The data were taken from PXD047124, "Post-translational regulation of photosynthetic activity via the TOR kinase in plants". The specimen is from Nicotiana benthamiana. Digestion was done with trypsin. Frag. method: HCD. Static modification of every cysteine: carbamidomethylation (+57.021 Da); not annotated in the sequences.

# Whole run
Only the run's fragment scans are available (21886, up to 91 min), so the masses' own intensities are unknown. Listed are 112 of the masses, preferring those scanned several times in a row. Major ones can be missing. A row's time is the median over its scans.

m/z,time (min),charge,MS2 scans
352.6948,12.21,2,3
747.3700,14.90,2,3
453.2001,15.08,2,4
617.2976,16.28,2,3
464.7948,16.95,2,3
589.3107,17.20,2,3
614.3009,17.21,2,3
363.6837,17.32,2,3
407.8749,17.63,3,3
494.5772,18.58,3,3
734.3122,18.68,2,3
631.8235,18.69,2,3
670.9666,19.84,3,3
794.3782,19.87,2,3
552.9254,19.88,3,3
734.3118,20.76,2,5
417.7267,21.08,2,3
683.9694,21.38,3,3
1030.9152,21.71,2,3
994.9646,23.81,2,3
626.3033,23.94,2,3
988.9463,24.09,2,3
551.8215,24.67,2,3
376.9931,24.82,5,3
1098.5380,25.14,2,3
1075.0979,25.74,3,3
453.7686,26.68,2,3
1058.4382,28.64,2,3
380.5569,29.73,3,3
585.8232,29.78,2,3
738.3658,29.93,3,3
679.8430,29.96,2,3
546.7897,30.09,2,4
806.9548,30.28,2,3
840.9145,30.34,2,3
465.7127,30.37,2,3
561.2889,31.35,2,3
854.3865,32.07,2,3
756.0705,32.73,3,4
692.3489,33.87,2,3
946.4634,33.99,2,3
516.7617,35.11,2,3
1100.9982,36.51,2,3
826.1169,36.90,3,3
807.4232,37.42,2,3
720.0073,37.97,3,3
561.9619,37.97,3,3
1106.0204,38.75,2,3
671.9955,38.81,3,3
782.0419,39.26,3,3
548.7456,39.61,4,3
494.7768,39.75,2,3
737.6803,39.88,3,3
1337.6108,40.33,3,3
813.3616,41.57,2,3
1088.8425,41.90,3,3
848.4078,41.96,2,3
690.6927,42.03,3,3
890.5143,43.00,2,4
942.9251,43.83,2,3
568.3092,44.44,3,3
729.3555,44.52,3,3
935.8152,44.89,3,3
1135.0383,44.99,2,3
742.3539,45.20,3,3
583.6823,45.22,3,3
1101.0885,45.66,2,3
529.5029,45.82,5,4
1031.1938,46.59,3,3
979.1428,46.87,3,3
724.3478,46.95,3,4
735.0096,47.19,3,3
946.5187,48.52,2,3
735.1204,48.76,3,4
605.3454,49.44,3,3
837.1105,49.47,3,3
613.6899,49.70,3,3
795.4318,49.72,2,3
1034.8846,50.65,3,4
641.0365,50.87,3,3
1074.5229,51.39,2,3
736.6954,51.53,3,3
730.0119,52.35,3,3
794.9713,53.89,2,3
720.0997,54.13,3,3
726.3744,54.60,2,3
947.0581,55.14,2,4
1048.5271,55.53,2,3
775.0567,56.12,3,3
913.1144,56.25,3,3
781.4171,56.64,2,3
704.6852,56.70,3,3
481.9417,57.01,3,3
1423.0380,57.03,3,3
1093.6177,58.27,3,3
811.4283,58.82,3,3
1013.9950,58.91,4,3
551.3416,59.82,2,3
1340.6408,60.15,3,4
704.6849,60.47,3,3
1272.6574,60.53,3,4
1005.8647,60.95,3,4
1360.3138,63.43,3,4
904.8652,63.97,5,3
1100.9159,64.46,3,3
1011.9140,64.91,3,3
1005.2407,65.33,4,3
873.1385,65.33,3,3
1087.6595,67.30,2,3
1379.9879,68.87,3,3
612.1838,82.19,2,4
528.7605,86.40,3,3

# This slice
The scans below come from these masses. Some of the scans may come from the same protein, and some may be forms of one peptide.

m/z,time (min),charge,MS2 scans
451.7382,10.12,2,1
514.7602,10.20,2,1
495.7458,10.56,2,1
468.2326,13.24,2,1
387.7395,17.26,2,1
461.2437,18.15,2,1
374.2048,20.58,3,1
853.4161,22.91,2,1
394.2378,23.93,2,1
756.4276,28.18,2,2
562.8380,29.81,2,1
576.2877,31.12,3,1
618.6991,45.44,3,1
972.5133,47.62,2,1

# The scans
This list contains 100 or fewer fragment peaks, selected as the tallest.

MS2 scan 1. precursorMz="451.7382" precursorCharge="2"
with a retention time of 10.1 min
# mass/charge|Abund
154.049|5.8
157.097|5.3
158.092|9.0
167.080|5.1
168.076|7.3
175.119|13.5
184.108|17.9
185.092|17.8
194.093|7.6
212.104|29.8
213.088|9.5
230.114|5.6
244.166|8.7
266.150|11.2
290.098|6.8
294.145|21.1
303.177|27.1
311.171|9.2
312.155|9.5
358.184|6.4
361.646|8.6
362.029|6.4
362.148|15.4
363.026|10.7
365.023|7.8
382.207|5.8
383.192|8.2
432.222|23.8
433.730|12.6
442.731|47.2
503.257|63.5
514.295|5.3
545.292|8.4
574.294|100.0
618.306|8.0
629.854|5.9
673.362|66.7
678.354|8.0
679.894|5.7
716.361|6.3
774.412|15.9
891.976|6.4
What each peak is: y1-NH3 at 158.092 | y1 at 175.119 | b2-H2O at 212.104 | b2-NH3 at 213.088 | b2 at 230.114 | y3 at 303.177 | b3-H2O at 311.171 | b3-NH3 at 312.155 | b4-H2O at 382.207 | b4-NH3 at 383.192 | y4 at 432.222 | prec-H2O++ at 442.731 | y5 at 503.257 | y6 at 574.294 | y7 at 673.362 | y8 at 774.412
Likeliest peptide: QTVAAEGAR
Conf.: 99%

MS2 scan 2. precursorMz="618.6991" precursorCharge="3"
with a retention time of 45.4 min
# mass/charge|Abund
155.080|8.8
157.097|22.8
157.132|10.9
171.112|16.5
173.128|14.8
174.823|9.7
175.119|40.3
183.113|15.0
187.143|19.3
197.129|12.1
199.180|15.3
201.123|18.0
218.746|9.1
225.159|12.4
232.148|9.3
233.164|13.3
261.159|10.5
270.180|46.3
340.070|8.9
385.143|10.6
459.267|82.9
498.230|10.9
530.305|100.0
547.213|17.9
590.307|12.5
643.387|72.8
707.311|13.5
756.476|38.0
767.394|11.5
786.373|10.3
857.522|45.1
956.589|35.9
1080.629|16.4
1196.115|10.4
What each peak is: b2 at 157.097 | int. IS-CO at 173.128 | y1 at 175.119 | int. IS-H2O at 183.113 | int. IS at 201.123 | b3 at 270.180 | y4 at 459.267 | y5 at 530.305 | y6 at 643.387 | y7 at 756.476 | y8 at 857.522 | y9 at 956.589
Likeliest peptide: GVLISNNSIVTLIAGVQR
Conf.: 99%

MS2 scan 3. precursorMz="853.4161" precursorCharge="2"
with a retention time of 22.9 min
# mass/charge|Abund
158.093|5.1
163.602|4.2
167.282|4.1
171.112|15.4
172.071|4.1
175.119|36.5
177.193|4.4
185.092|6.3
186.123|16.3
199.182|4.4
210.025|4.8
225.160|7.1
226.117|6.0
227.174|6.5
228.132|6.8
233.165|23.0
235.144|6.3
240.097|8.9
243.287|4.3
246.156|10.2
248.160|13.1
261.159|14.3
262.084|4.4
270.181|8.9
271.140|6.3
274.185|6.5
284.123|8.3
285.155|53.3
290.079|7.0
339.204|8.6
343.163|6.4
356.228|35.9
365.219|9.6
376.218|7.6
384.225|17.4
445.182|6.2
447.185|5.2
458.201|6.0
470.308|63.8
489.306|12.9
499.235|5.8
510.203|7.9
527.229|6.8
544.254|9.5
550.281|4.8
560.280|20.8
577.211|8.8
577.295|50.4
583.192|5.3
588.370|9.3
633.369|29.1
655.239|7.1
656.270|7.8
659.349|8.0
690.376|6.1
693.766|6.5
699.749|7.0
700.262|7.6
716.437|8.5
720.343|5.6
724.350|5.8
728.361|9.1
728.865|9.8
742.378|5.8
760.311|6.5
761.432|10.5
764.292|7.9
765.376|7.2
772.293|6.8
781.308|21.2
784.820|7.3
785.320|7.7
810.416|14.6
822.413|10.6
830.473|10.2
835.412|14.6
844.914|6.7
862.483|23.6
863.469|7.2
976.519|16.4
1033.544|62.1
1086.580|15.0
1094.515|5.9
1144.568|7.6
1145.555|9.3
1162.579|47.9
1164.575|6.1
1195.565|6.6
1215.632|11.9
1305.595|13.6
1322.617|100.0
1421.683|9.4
What each peak is: y1-NH3 at 158.093 | b2 at 171.112 | int. GN at 172.071 | y1 at 175.119 | int. CE-CO at 262.084 | int. GNV at 271.140 | y2 at 274.185 | b3 at 285.155 | int. CE at 290.079 | y3-NH3 at 356.228 | b4 at 384.225 | y4 at 470.308 | b5-NH3 at 527.229 | b5 at 544.254 | y5 at 633.369 | b6-NH3 at 656.270 | y6 at 761.432 | prec-NH3++ at 844.914 | y7 at 862.483 | y8 at 976.519 | y9 at 1033.544 | y10-H2O at 1144.568 | y10-NH3 at 1145.555 | y10 at 1162.579 | y11-NH3 at 1305.595 | y11 at 1322.617 | y12 at 1421.683
Likeliest peptide: LGNVCEGNTQYPVVR
Conf.: 99%

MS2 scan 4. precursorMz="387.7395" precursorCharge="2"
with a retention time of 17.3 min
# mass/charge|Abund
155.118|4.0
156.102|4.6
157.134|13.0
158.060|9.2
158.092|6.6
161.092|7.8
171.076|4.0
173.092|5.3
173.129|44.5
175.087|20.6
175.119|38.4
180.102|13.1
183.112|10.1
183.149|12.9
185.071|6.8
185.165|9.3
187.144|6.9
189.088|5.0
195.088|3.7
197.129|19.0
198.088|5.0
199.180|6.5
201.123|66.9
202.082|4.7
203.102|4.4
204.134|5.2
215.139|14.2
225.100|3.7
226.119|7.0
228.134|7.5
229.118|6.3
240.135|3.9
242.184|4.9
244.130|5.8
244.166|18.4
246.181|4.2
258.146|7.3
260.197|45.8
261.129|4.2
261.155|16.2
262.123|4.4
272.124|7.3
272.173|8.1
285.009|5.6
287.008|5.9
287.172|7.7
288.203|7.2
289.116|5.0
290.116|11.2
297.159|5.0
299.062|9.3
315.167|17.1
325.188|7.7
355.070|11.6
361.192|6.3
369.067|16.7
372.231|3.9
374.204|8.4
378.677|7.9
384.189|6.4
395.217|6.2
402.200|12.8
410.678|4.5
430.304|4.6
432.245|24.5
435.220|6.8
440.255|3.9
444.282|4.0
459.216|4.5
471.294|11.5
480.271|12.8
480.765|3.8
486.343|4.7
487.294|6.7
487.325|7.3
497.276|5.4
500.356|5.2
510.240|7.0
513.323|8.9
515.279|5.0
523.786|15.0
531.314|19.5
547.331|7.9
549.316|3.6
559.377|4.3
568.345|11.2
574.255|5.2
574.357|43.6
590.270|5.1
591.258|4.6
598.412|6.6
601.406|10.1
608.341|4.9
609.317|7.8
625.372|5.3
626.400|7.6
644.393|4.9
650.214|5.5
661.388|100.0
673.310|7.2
What each peak is: a2 at 173.129 | b2-H2O at 183.112 | b2 at 201.123 | int. SGG at 202.082 | int. GGL at 228.134 | y2-H2O at 242.184 | y5++ at 244.166 | y2 at 260.197 | int. SSGG at 289.116 | int. SGGL at 315.167 | a5 at 374.204 | b5-H2O at 384.189 | b5 at 402.200 | y4 at 430.304 | y5 at 487.325 | b6-H2O at 497.276 | b6 at 515.279 | y6 at 574.357 | y7 at 661.388
Likeliest peptide: ISSGGLLK
Conf.: 80%

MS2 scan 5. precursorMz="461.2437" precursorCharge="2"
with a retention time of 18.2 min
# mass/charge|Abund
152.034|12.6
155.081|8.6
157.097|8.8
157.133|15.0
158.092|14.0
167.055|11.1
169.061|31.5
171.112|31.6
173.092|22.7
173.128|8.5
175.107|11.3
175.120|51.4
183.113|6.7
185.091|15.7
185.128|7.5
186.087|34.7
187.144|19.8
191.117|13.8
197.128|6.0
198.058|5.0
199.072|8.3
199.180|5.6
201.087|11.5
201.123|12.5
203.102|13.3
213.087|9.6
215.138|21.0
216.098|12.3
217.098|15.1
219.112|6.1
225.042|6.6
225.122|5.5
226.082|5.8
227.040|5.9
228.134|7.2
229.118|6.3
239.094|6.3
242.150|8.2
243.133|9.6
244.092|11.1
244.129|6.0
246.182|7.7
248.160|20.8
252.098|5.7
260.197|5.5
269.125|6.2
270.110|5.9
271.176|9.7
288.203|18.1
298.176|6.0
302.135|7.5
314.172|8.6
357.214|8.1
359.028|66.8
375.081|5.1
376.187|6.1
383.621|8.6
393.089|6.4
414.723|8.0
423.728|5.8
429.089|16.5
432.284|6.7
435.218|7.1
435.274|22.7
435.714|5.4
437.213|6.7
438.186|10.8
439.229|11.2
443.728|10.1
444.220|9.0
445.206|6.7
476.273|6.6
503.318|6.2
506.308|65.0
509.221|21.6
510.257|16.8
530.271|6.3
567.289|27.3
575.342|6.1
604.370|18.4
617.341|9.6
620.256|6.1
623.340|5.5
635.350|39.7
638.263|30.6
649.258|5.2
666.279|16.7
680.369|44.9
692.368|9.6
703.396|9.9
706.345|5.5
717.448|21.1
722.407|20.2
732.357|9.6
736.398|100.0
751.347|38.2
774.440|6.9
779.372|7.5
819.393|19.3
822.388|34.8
What each peak is: a2 at 158.092 | b2-NH3 at 169.061 | y1 at 175.120 | b2 at 186.087 | b3-H2O at 269.125 | b3-NH3 at 270.110 | y2-NH3 at 271.176 | y2 at 288.203 | int. TEA at 302.135 | y7-H2O++ at 423.728 | y3 at 435.274 | y4 at 506.308 | y5-H2O at 617.341 | y5 at 635.350 | y6 at 736.398
Likeliest peptide: GQTEAFLR
Conf.: 99%

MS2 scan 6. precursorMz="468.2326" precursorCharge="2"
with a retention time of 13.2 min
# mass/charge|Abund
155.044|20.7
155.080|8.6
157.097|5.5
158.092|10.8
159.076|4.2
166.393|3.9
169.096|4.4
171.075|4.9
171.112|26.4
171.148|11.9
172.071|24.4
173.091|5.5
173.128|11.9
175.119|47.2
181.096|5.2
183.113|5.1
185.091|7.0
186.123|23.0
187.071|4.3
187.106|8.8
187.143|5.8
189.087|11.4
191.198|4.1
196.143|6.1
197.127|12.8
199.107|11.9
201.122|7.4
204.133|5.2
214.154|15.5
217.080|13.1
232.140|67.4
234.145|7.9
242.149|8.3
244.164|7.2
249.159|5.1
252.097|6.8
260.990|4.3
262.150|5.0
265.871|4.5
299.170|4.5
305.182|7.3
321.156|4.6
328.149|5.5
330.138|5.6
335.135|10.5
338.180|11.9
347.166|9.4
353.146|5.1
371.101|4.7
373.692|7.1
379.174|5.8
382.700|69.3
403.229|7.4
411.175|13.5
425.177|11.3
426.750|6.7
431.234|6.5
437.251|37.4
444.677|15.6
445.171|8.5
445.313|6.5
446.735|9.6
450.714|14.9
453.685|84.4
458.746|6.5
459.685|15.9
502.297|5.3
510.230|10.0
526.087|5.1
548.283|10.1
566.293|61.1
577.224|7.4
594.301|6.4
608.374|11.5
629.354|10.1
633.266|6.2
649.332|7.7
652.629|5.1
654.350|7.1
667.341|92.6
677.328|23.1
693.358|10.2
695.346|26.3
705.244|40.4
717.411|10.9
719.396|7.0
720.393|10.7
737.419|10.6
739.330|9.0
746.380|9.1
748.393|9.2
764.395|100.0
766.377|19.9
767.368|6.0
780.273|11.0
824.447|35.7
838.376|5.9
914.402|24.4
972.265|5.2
What each peak is: b2-NH3 at 155.044 | y1-NH3 at 158.092 | b2 at 172.071 | y1 at 175.119 | b3-NH3 at 252.097 | y2-NH3 at 321.156 | int. PTE at 328.149 | y2 at 338.180 | b4-NH3 at 353.146 | y6-H2O++ at 373.692 | y6++ at 382.700 | y3 at 437.251 | y4-H2O at 548.283 | y4 at 566.293 | y5-H2O at 649.332 | y5 at 667.341 | y6-H2O at 746.380 | y6 at 764.395
Likeliest peptide: GNPTEVYR
Conf.: 99%

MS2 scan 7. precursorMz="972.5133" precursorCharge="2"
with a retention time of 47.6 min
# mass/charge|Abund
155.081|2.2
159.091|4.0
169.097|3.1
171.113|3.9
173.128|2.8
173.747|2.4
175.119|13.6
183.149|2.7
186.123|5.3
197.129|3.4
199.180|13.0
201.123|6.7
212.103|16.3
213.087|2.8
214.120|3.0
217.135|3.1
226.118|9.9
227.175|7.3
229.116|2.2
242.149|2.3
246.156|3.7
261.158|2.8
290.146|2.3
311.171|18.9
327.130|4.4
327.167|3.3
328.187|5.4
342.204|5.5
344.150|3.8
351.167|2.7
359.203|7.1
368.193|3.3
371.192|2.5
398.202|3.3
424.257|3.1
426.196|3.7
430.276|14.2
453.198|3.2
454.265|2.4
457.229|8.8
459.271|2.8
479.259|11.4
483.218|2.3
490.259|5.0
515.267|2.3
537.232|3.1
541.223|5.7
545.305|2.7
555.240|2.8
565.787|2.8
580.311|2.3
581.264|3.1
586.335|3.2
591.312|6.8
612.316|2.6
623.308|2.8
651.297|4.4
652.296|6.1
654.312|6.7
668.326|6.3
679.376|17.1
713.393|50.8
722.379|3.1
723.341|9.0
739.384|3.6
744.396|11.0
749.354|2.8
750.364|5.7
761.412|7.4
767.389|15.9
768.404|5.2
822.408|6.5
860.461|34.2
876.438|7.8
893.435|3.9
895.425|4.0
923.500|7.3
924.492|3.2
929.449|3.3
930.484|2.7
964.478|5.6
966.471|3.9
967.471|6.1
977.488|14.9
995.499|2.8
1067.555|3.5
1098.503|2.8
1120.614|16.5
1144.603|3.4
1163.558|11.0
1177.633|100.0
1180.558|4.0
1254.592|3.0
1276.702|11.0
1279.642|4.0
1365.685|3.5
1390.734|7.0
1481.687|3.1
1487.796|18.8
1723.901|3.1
What each peak is: int. PA at 169.097 | y1 at 175.119 | int. NV-CO at 186.123 | a2 at 199.180 | int. LD-CO at 201.123 | int. PN at 212.103 | int. DP at 213.087 | int. NV at 214.120 | b2 at 227.175 | int. LD at 229.116 | y2 at 246.156 | int. FL at 261.158 | int. PNV at 311.171 | int. DPN at 327.130 | b3 at 342.204 | int. PNVG at 368.193 | int. ADAI at 371.192 | int. DPNV at 426.196 | y4 at 430.276 | b4 at 457.229 | y5 at 545.305 | y11-H2O++ at 580.311 | b6-NH3 at 651.297 | b6 at 668.326 | y7 at 713.393 | y14++ at 744.396 | b7-NH3 at 750.364 | b7 at 767.389 | y8 at 860.461 | y10 at 1120.614 | y11 at 1177.633 | y12 at 1276.702 | y13 at 1390.734 | y14 at 1487.796
Likeliest peptide: LLDDPNVGFLFPADAIAR
Conf.: 99%

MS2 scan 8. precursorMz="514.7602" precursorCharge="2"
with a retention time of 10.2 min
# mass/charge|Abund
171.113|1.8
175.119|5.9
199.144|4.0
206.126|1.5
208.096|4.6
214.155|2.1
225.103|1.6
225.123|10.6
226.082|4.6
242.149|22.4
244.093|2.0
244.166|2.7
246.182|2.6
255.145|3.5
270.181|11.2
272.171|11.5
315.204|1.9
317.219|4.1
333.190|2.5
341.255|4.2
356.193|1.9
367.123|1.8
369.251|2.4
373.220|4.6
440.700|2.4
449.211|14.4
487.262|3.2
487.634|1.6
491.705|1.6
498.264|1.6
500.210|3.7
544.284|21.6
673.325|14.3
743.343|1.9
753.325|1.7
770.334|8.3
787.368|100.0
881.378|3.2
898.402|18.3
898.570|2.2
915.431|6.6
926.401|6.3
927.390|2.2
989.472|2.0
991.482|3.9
What each peak is: y1 at 175.119 | a2 at 214.155 | b2-NH3 at 225.123 | int. NE-H2O at 226.082 | b2 at 242.149 | int. NE at 244.093 | y2-NH3 at 255.145 | y2 at 272.171 | b3 at 356.193 | y3 at 373.220 | y8-H2O++ at 449.211 | y4 at 487.262 | y5 at 544.284 | y6 at 673.325 | y7 at 787.368 | y8-NH3 at 898.402 | y8 at 915.431
Likeliest peptide: LQNEGNTPR
Conf.: 99%

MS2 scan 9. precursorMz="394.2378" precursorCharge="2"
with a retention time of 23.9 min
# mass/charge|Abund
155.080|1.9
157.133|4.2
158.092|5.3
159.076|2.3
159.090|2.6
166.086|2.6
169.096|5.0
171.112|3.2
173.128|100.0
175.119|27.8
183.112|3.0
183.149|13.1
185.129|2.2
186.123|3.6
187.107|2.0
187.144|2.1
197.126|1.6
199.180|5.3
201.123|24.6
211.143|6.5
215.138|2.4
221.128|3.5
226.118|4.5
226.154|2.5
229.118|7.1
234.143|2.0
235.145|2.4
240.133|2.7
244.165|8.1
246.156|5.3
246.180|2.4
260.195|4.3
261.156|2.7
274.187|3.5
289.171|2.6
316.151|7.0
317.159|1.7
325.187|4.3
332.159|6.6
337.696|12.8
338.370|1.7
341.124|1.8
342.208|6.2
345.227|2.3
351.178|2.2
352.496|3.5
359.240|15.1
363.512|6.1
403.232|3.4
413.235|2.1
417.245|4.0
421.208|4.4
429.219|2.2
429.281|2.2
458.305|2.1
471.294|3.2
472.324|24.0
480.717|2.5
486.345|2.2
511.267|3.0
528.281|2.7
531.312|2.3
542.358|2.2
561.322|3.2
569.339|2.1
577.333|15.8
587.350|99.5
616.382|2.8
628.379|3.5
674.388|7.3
What each peak is: int. LA-CO at 157.133 | y1-NH3 at 158.092 | a2 at 173.128 | y1 at 175.119 | b2-H2O at 183.112 | int. LA at 185.129 | b2 at 201.123 | int. LD at 229.118 | y2 at 246.156 | b3 at 316.151 | y3 at 359.240 | y4 at 472.324 | y5-H2O at 569.339 | y5 at 587.350
Likeliest peptide: SLDILAR
Conf.: 75%

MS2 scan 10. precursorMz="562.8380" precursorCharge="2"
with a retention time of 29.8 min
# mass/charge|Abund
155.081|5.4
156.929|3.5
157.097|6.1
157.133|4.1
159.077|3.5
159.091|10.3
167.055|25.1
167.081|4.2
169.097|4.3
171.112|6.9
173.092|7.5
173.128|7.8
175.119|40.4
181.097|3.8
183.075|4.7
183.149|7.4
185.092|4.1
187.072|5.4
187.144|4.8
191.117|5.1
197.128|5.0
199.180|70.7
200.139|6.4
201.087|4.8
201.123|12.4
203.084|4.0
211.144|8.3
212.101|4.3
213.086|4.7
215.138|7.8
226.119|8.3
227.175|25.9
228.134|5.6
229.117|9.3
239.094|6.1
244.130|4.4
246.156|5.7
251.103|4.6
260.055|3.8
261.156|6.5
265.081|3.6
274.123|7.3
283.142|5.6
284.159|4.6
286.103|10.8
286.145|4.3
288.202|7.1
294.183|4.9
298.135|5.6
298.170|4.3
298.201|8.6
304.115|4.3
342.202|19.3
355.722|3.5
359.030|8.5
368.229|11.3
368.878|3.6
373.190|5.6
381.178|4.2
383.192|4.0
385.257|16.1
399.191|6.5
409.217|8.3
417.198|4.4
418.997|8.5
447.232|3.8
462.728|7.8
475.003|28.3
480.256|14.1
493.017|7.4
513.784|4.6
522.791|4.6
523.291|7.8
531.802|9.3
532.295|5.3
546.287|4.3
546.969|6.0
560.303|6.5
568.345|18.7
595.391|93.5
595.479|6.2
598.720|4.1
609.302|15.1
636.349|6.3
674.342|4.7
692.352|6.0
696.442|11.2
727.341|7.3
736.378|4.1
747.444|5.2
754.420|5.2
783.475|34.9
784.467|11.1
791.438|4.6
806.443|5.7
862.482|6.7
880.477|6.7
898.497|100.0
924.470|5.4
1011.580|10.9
What each peak is: y1 at 175.119 | int. PI-CO at 183.149 | a2 at 199.180 | int. LD-CO at 201.123 | int. PI at 211.144 | b2 at 227.175 | int. LD at 229.117 | int. DST-H2O at 286.103 | y2 at 288.202 | y5++ at 298.201 | int. DST at 304.115 | b3 at 342.202 | y3-NH3 at 368.229 | y3 at 385.257 | int. LDST at 417.198 | y5 at 595.391 | y6 at 696.442 | y7 at 783.475 | y8-H2O at 880.477 | y8 at 898.497 | y9 at 1011.580
Likeliest peptide: LLDSTPIPLR
Conf.: 99%

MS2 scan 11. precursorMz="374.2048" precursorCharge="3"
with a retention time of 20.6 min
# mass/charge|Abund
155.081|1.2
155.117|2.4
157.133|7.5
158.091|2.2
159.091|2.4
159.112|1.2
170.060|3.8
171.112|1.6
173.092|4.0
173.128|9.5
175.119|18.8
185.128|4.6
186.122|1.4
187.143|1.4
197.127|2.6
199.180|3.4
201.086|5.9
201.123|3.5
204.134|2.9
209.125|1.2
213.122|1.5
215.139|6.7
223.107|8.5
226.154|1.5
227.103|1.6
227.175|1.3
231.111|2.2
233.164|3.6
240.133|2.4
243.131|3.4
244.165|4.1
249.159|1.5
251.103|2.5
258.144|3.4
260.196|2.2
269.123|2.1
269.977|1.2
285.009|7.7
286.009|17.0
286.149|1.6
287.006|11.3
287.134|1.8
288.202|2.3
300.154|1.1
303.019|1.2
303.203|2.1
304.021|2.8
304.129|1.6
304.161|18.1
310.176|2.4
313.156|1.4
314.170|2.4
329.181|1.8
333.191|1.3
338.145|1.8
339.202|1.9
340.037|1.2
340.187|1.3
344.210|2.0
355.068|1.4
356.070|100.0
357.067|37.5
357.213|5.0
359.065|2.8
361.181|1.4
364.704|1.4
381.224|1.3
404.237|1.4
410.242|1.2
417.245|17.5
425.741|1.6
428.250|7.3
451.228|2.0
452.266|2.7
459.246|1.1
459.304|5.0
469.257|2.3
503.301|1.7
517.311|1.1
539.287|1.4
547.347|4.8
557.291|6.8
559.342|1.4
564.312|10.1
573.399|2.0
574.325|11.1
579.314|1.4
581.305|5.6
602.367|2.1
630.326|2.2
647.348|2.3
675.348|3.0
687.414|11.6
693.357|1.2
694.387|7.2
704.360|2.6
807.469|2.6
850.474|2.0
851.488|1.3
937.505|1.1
What each peak is: y1-NH3 at 158.091 | y1 at 175.119 | y3++ at 209.125 | b2-H2O at 240.133 | b2 at 258.144 | y2-H2O at 286.149 | y2-NH3 at 287.134 | int. EVA at 300.154 | y2 at 304.161 | b3-H2O at 339.202 | b3-NH3 at 340.187 | b3 at 357.213 | b4-H2O at 410.242 | y3 at 417.245 | b4 at 428.250 | b5-H2O at 539.287 | b5 at 557.291 | y4 at 564.312 | y5-H2O at 675.348 | y5 at 693.357 | b6 at 704.360
Likeliest peptide: KEVAEFIER
Conf.: 99%

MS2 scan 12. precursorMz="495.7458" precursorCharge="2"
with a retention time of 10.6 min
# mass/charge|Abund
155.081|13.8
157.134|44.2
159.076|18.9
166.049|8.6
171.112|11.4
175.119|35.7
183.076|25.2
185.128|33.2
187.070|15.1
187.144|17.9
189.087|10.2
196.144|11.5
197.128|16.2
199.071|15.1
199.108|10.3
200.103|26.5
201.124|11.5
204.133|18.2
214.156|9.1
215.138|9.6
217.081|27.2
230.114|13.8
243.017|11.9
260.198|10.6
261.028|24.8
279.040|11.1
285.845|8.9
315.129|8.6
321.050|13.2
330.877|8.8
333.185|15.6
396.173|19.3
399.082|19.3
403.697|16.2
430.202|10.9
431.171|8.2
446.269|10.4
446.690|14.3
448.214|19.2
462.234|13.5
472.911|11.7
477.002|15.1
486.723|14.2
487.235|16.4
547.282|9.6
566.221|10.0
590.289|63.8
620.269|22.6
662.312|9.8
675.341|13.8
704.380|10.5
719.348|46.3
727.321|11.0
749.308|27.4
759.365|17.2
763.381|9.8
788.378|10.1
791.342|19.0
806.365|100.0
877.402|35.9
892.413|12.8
What each peak is: a2 at 157.134 | y1 at 175.119 | b2 at 185.128 | y3 at 333.185 | y9-H2O++ at 430.202 | y4 at 462.234 | prec-NH3++ at 487.235 | y6 at 590.289 | y8 at 806.365 | y9 at 877.402
Likeliest peptide: LASEGAETGR
Conf.: 99%

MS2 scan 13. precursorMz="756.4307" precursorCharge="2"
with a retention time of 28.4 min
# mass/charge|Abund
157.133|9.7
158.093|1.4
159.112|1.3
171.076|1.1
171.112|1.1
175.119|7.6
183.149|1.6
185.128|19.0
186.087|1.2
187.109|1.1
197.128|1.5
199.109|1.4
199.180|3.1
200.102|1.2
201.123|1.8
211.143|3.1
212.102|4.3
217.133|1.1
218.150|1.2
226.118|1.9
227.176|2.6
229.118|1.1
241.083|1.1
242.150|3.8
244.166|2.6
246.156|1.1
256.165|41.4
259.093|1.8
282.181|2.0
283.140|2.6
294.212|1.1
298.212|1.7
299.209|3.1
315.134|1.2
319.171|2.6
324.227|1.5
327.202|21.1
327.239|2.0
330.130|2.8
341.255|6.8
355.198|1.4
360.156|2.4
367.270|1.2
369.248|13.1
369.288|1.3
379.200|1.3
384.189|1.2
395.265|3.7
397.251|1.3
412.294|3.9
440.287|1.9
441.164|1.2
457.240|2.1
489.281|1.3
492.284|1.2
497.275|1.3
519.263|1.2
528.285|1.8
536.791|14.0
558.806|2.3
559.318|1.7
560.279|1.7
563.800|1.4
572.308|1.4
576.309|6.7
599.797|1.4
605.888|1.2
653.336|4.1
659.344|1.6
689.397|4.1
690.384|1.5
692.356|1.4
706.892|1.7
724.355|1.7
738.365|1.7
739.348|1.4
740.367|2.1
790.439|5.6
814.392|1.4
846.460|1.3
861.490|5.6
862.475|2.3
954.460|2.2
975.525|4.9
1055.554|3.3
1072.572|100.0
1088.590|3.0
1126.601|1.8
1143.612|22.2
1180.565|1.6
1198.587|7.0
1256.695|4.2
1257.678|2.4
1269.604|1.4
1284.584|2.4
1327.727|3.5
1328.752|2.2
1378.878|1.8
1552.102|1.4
What each peak is: a2 at 157.133 | y1-NH3 at 158.093 | int. AV at 171.112 | y1 at 175.119 | b2 at 185.128 | int. NA at 186.087 | int. IS at 201.123 | int. PN at 212.102 | b3 at 256.165 | int. LAP at 282.181 | int. APN at 283.140 | int. IAL at 298.212 | y3 at 319.171 | a4 at 341.255 | b4 at 369.248 | int. PNAT at 384.189 | a5 at 412.294 | b5 at 440.287 | y5 at 489.281 | int. PNATI at 497.275 | y11++ at 536.791 | y12-NH3++ at 563.800 | y12++ at 572.308 | y6 at 576.309 | y7 at 689.397 | y8 at 790.439 | y10 at 975.525 | y11-NH3 at 1055.554 | y11 at 1072.572 | y12 at 1143.612 | y13 at 1256.695 | y14 at 1327.727
Likeliest peptide: AIALAPNATISAVGSR
Conf.: 99%

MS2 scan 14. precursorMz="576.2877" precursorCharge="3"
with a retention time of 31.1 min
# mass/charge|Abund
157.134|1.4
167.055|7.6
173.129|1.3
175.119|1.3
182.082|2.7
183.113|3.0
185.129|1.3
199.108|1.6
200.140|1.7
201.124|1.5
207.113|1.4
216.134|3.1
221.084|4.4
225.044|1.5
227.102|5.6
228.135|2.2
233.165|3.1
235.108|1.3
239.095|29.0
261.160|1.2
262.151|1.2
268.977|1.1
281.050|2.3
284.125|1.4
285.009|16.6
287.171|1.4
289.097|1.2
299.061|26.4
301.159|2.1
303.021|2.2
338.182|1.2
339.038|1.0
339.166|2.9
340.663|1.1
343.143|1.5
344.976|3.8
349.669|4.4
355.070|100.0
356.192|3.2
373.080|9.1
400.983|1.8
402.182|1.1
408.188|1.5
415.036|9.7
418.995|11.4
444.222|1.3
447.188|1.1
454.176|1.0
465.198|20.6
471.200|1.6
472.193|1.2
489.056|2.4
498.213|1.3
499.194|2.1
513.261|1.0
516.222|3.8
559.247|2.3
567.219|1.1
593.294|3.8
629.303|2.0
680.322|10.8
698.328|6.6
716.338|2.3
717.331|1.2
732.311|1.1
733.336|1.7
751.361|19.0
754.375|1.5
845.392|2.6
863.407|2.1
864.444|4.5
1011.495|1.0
What each peak is: y1 at 182.082 | a2 at 200.140 | b2 at 228.135 | int. PEG at 284.125 | int. ASK at 287.171 | b3-H2O at 338.182 | b3-NH3 at 339.166 | y6++ at 340.663 | b3 at 356.192 | int. QCI at 402.182 | y4-H2O at 447.188 | y4 at 465.198 | b4-H2O at 498.213 | b4-NH3 at 499.194 | b4 at 516.222 | y5 at 593.294 | b5 at 629.303 | y6 at 680.322 | b6-H2O at 698.328 | b6 at 716.338 | y7 at 751.361 | b7-H2O at 845.392 | b7 at 863.407 | y8 at 864.444
Likeliest peptide: QVQCISFIASKPEGY
Conf.: 75%

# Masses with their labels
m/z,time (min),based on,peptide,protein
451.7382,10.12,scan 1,QTVAAEGAR,Mitochondrial carnitine/acylcarnitine carrier-like protein (A0A1U7VAA3)
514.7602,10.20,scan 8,LQNEGNTPR,indole-3-glycerol-phosphate synthase (A0A1U7Y9N8)
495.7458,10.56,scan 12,LASEGAETGR,CBS domain-containing protein CBSCBSPB5-like (A0A1U7VX48)
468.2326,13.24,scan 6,GNPTEVYR,"Protein TOC75-3, chloroplastic-like (A0A1S4C5E5)"
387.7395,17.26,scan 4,ISSGGLLK (uncertain),"a variant or close relative of Long-chain-fatty-acid--CoA ligase (A0A1U7WKG5), if the peptide is right"
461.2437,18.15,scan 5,GQTEAFLR,Mitochondrial carnitine/acylcarnitine carrier-like protein (A0A1U7VAA3)
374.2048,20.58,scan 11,KEVAEFIER,Glutamate--glyoxylate aminotransferase 2 (A0A1U7VJI5)
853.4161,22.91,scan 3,LGNVCEGNTQYPVVR,"Protein TOC75-3, chloroplastic-like (A0A1S4C5E5)"
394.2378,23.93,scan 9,SLDILAR (uncertain),"Uncharacterized protein LOC104219443 (A0A1U7VU12), if the peptide is right"
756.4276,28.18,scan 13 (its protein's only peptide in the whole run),AIALAPNATISAVGSR,Oxidoreductase At4g09670 (A0A1S4A4C6) (rests on one peptide)
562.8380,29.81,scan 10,LLDSTPIPLR,NHL repeat-containing protein 2 (A0A1S3YFK6)
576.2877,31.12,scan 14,QVQCISFIASKPEGY (uncertain),-
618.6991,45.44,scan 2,GVLISNNSIVTLIAGVQR,Long-chain-fatty-acid--CoA ligase (A0A1U7WKG5)
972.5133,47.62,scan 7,LLDDPNVGFLFPADAIAR,Glutamate--glyoxylate aminotransferase 2 (A0A1U7VJI5)

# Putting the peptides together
- Scans 1 and 5: 2 peptides of Mitochondrial carnitine/acylcarnitine carrier-like protein (LOC104211417, A0A1U7VAA3, Nicotiana sylvestris). These scans cover residues 55-63 and 88-95 of its 297 residues.
- Scans 3 and 6: 2 peptides of Protein TOC75-3, chloroplastic-like (LOC107815100, A0A1S4C5E5, Nicotiana tabacum). These scans cover residues 372-386 and 766-773 of its 813 residues.
- Scans 7 and 11: 2 peptides of Glutamate--glyoxylate aminotransferase 2 (LOC104216677, A0A1U7VJI5, Nicotiana sylvestris). These scans cover residues 71-88 and 114-122 of its 481 residues.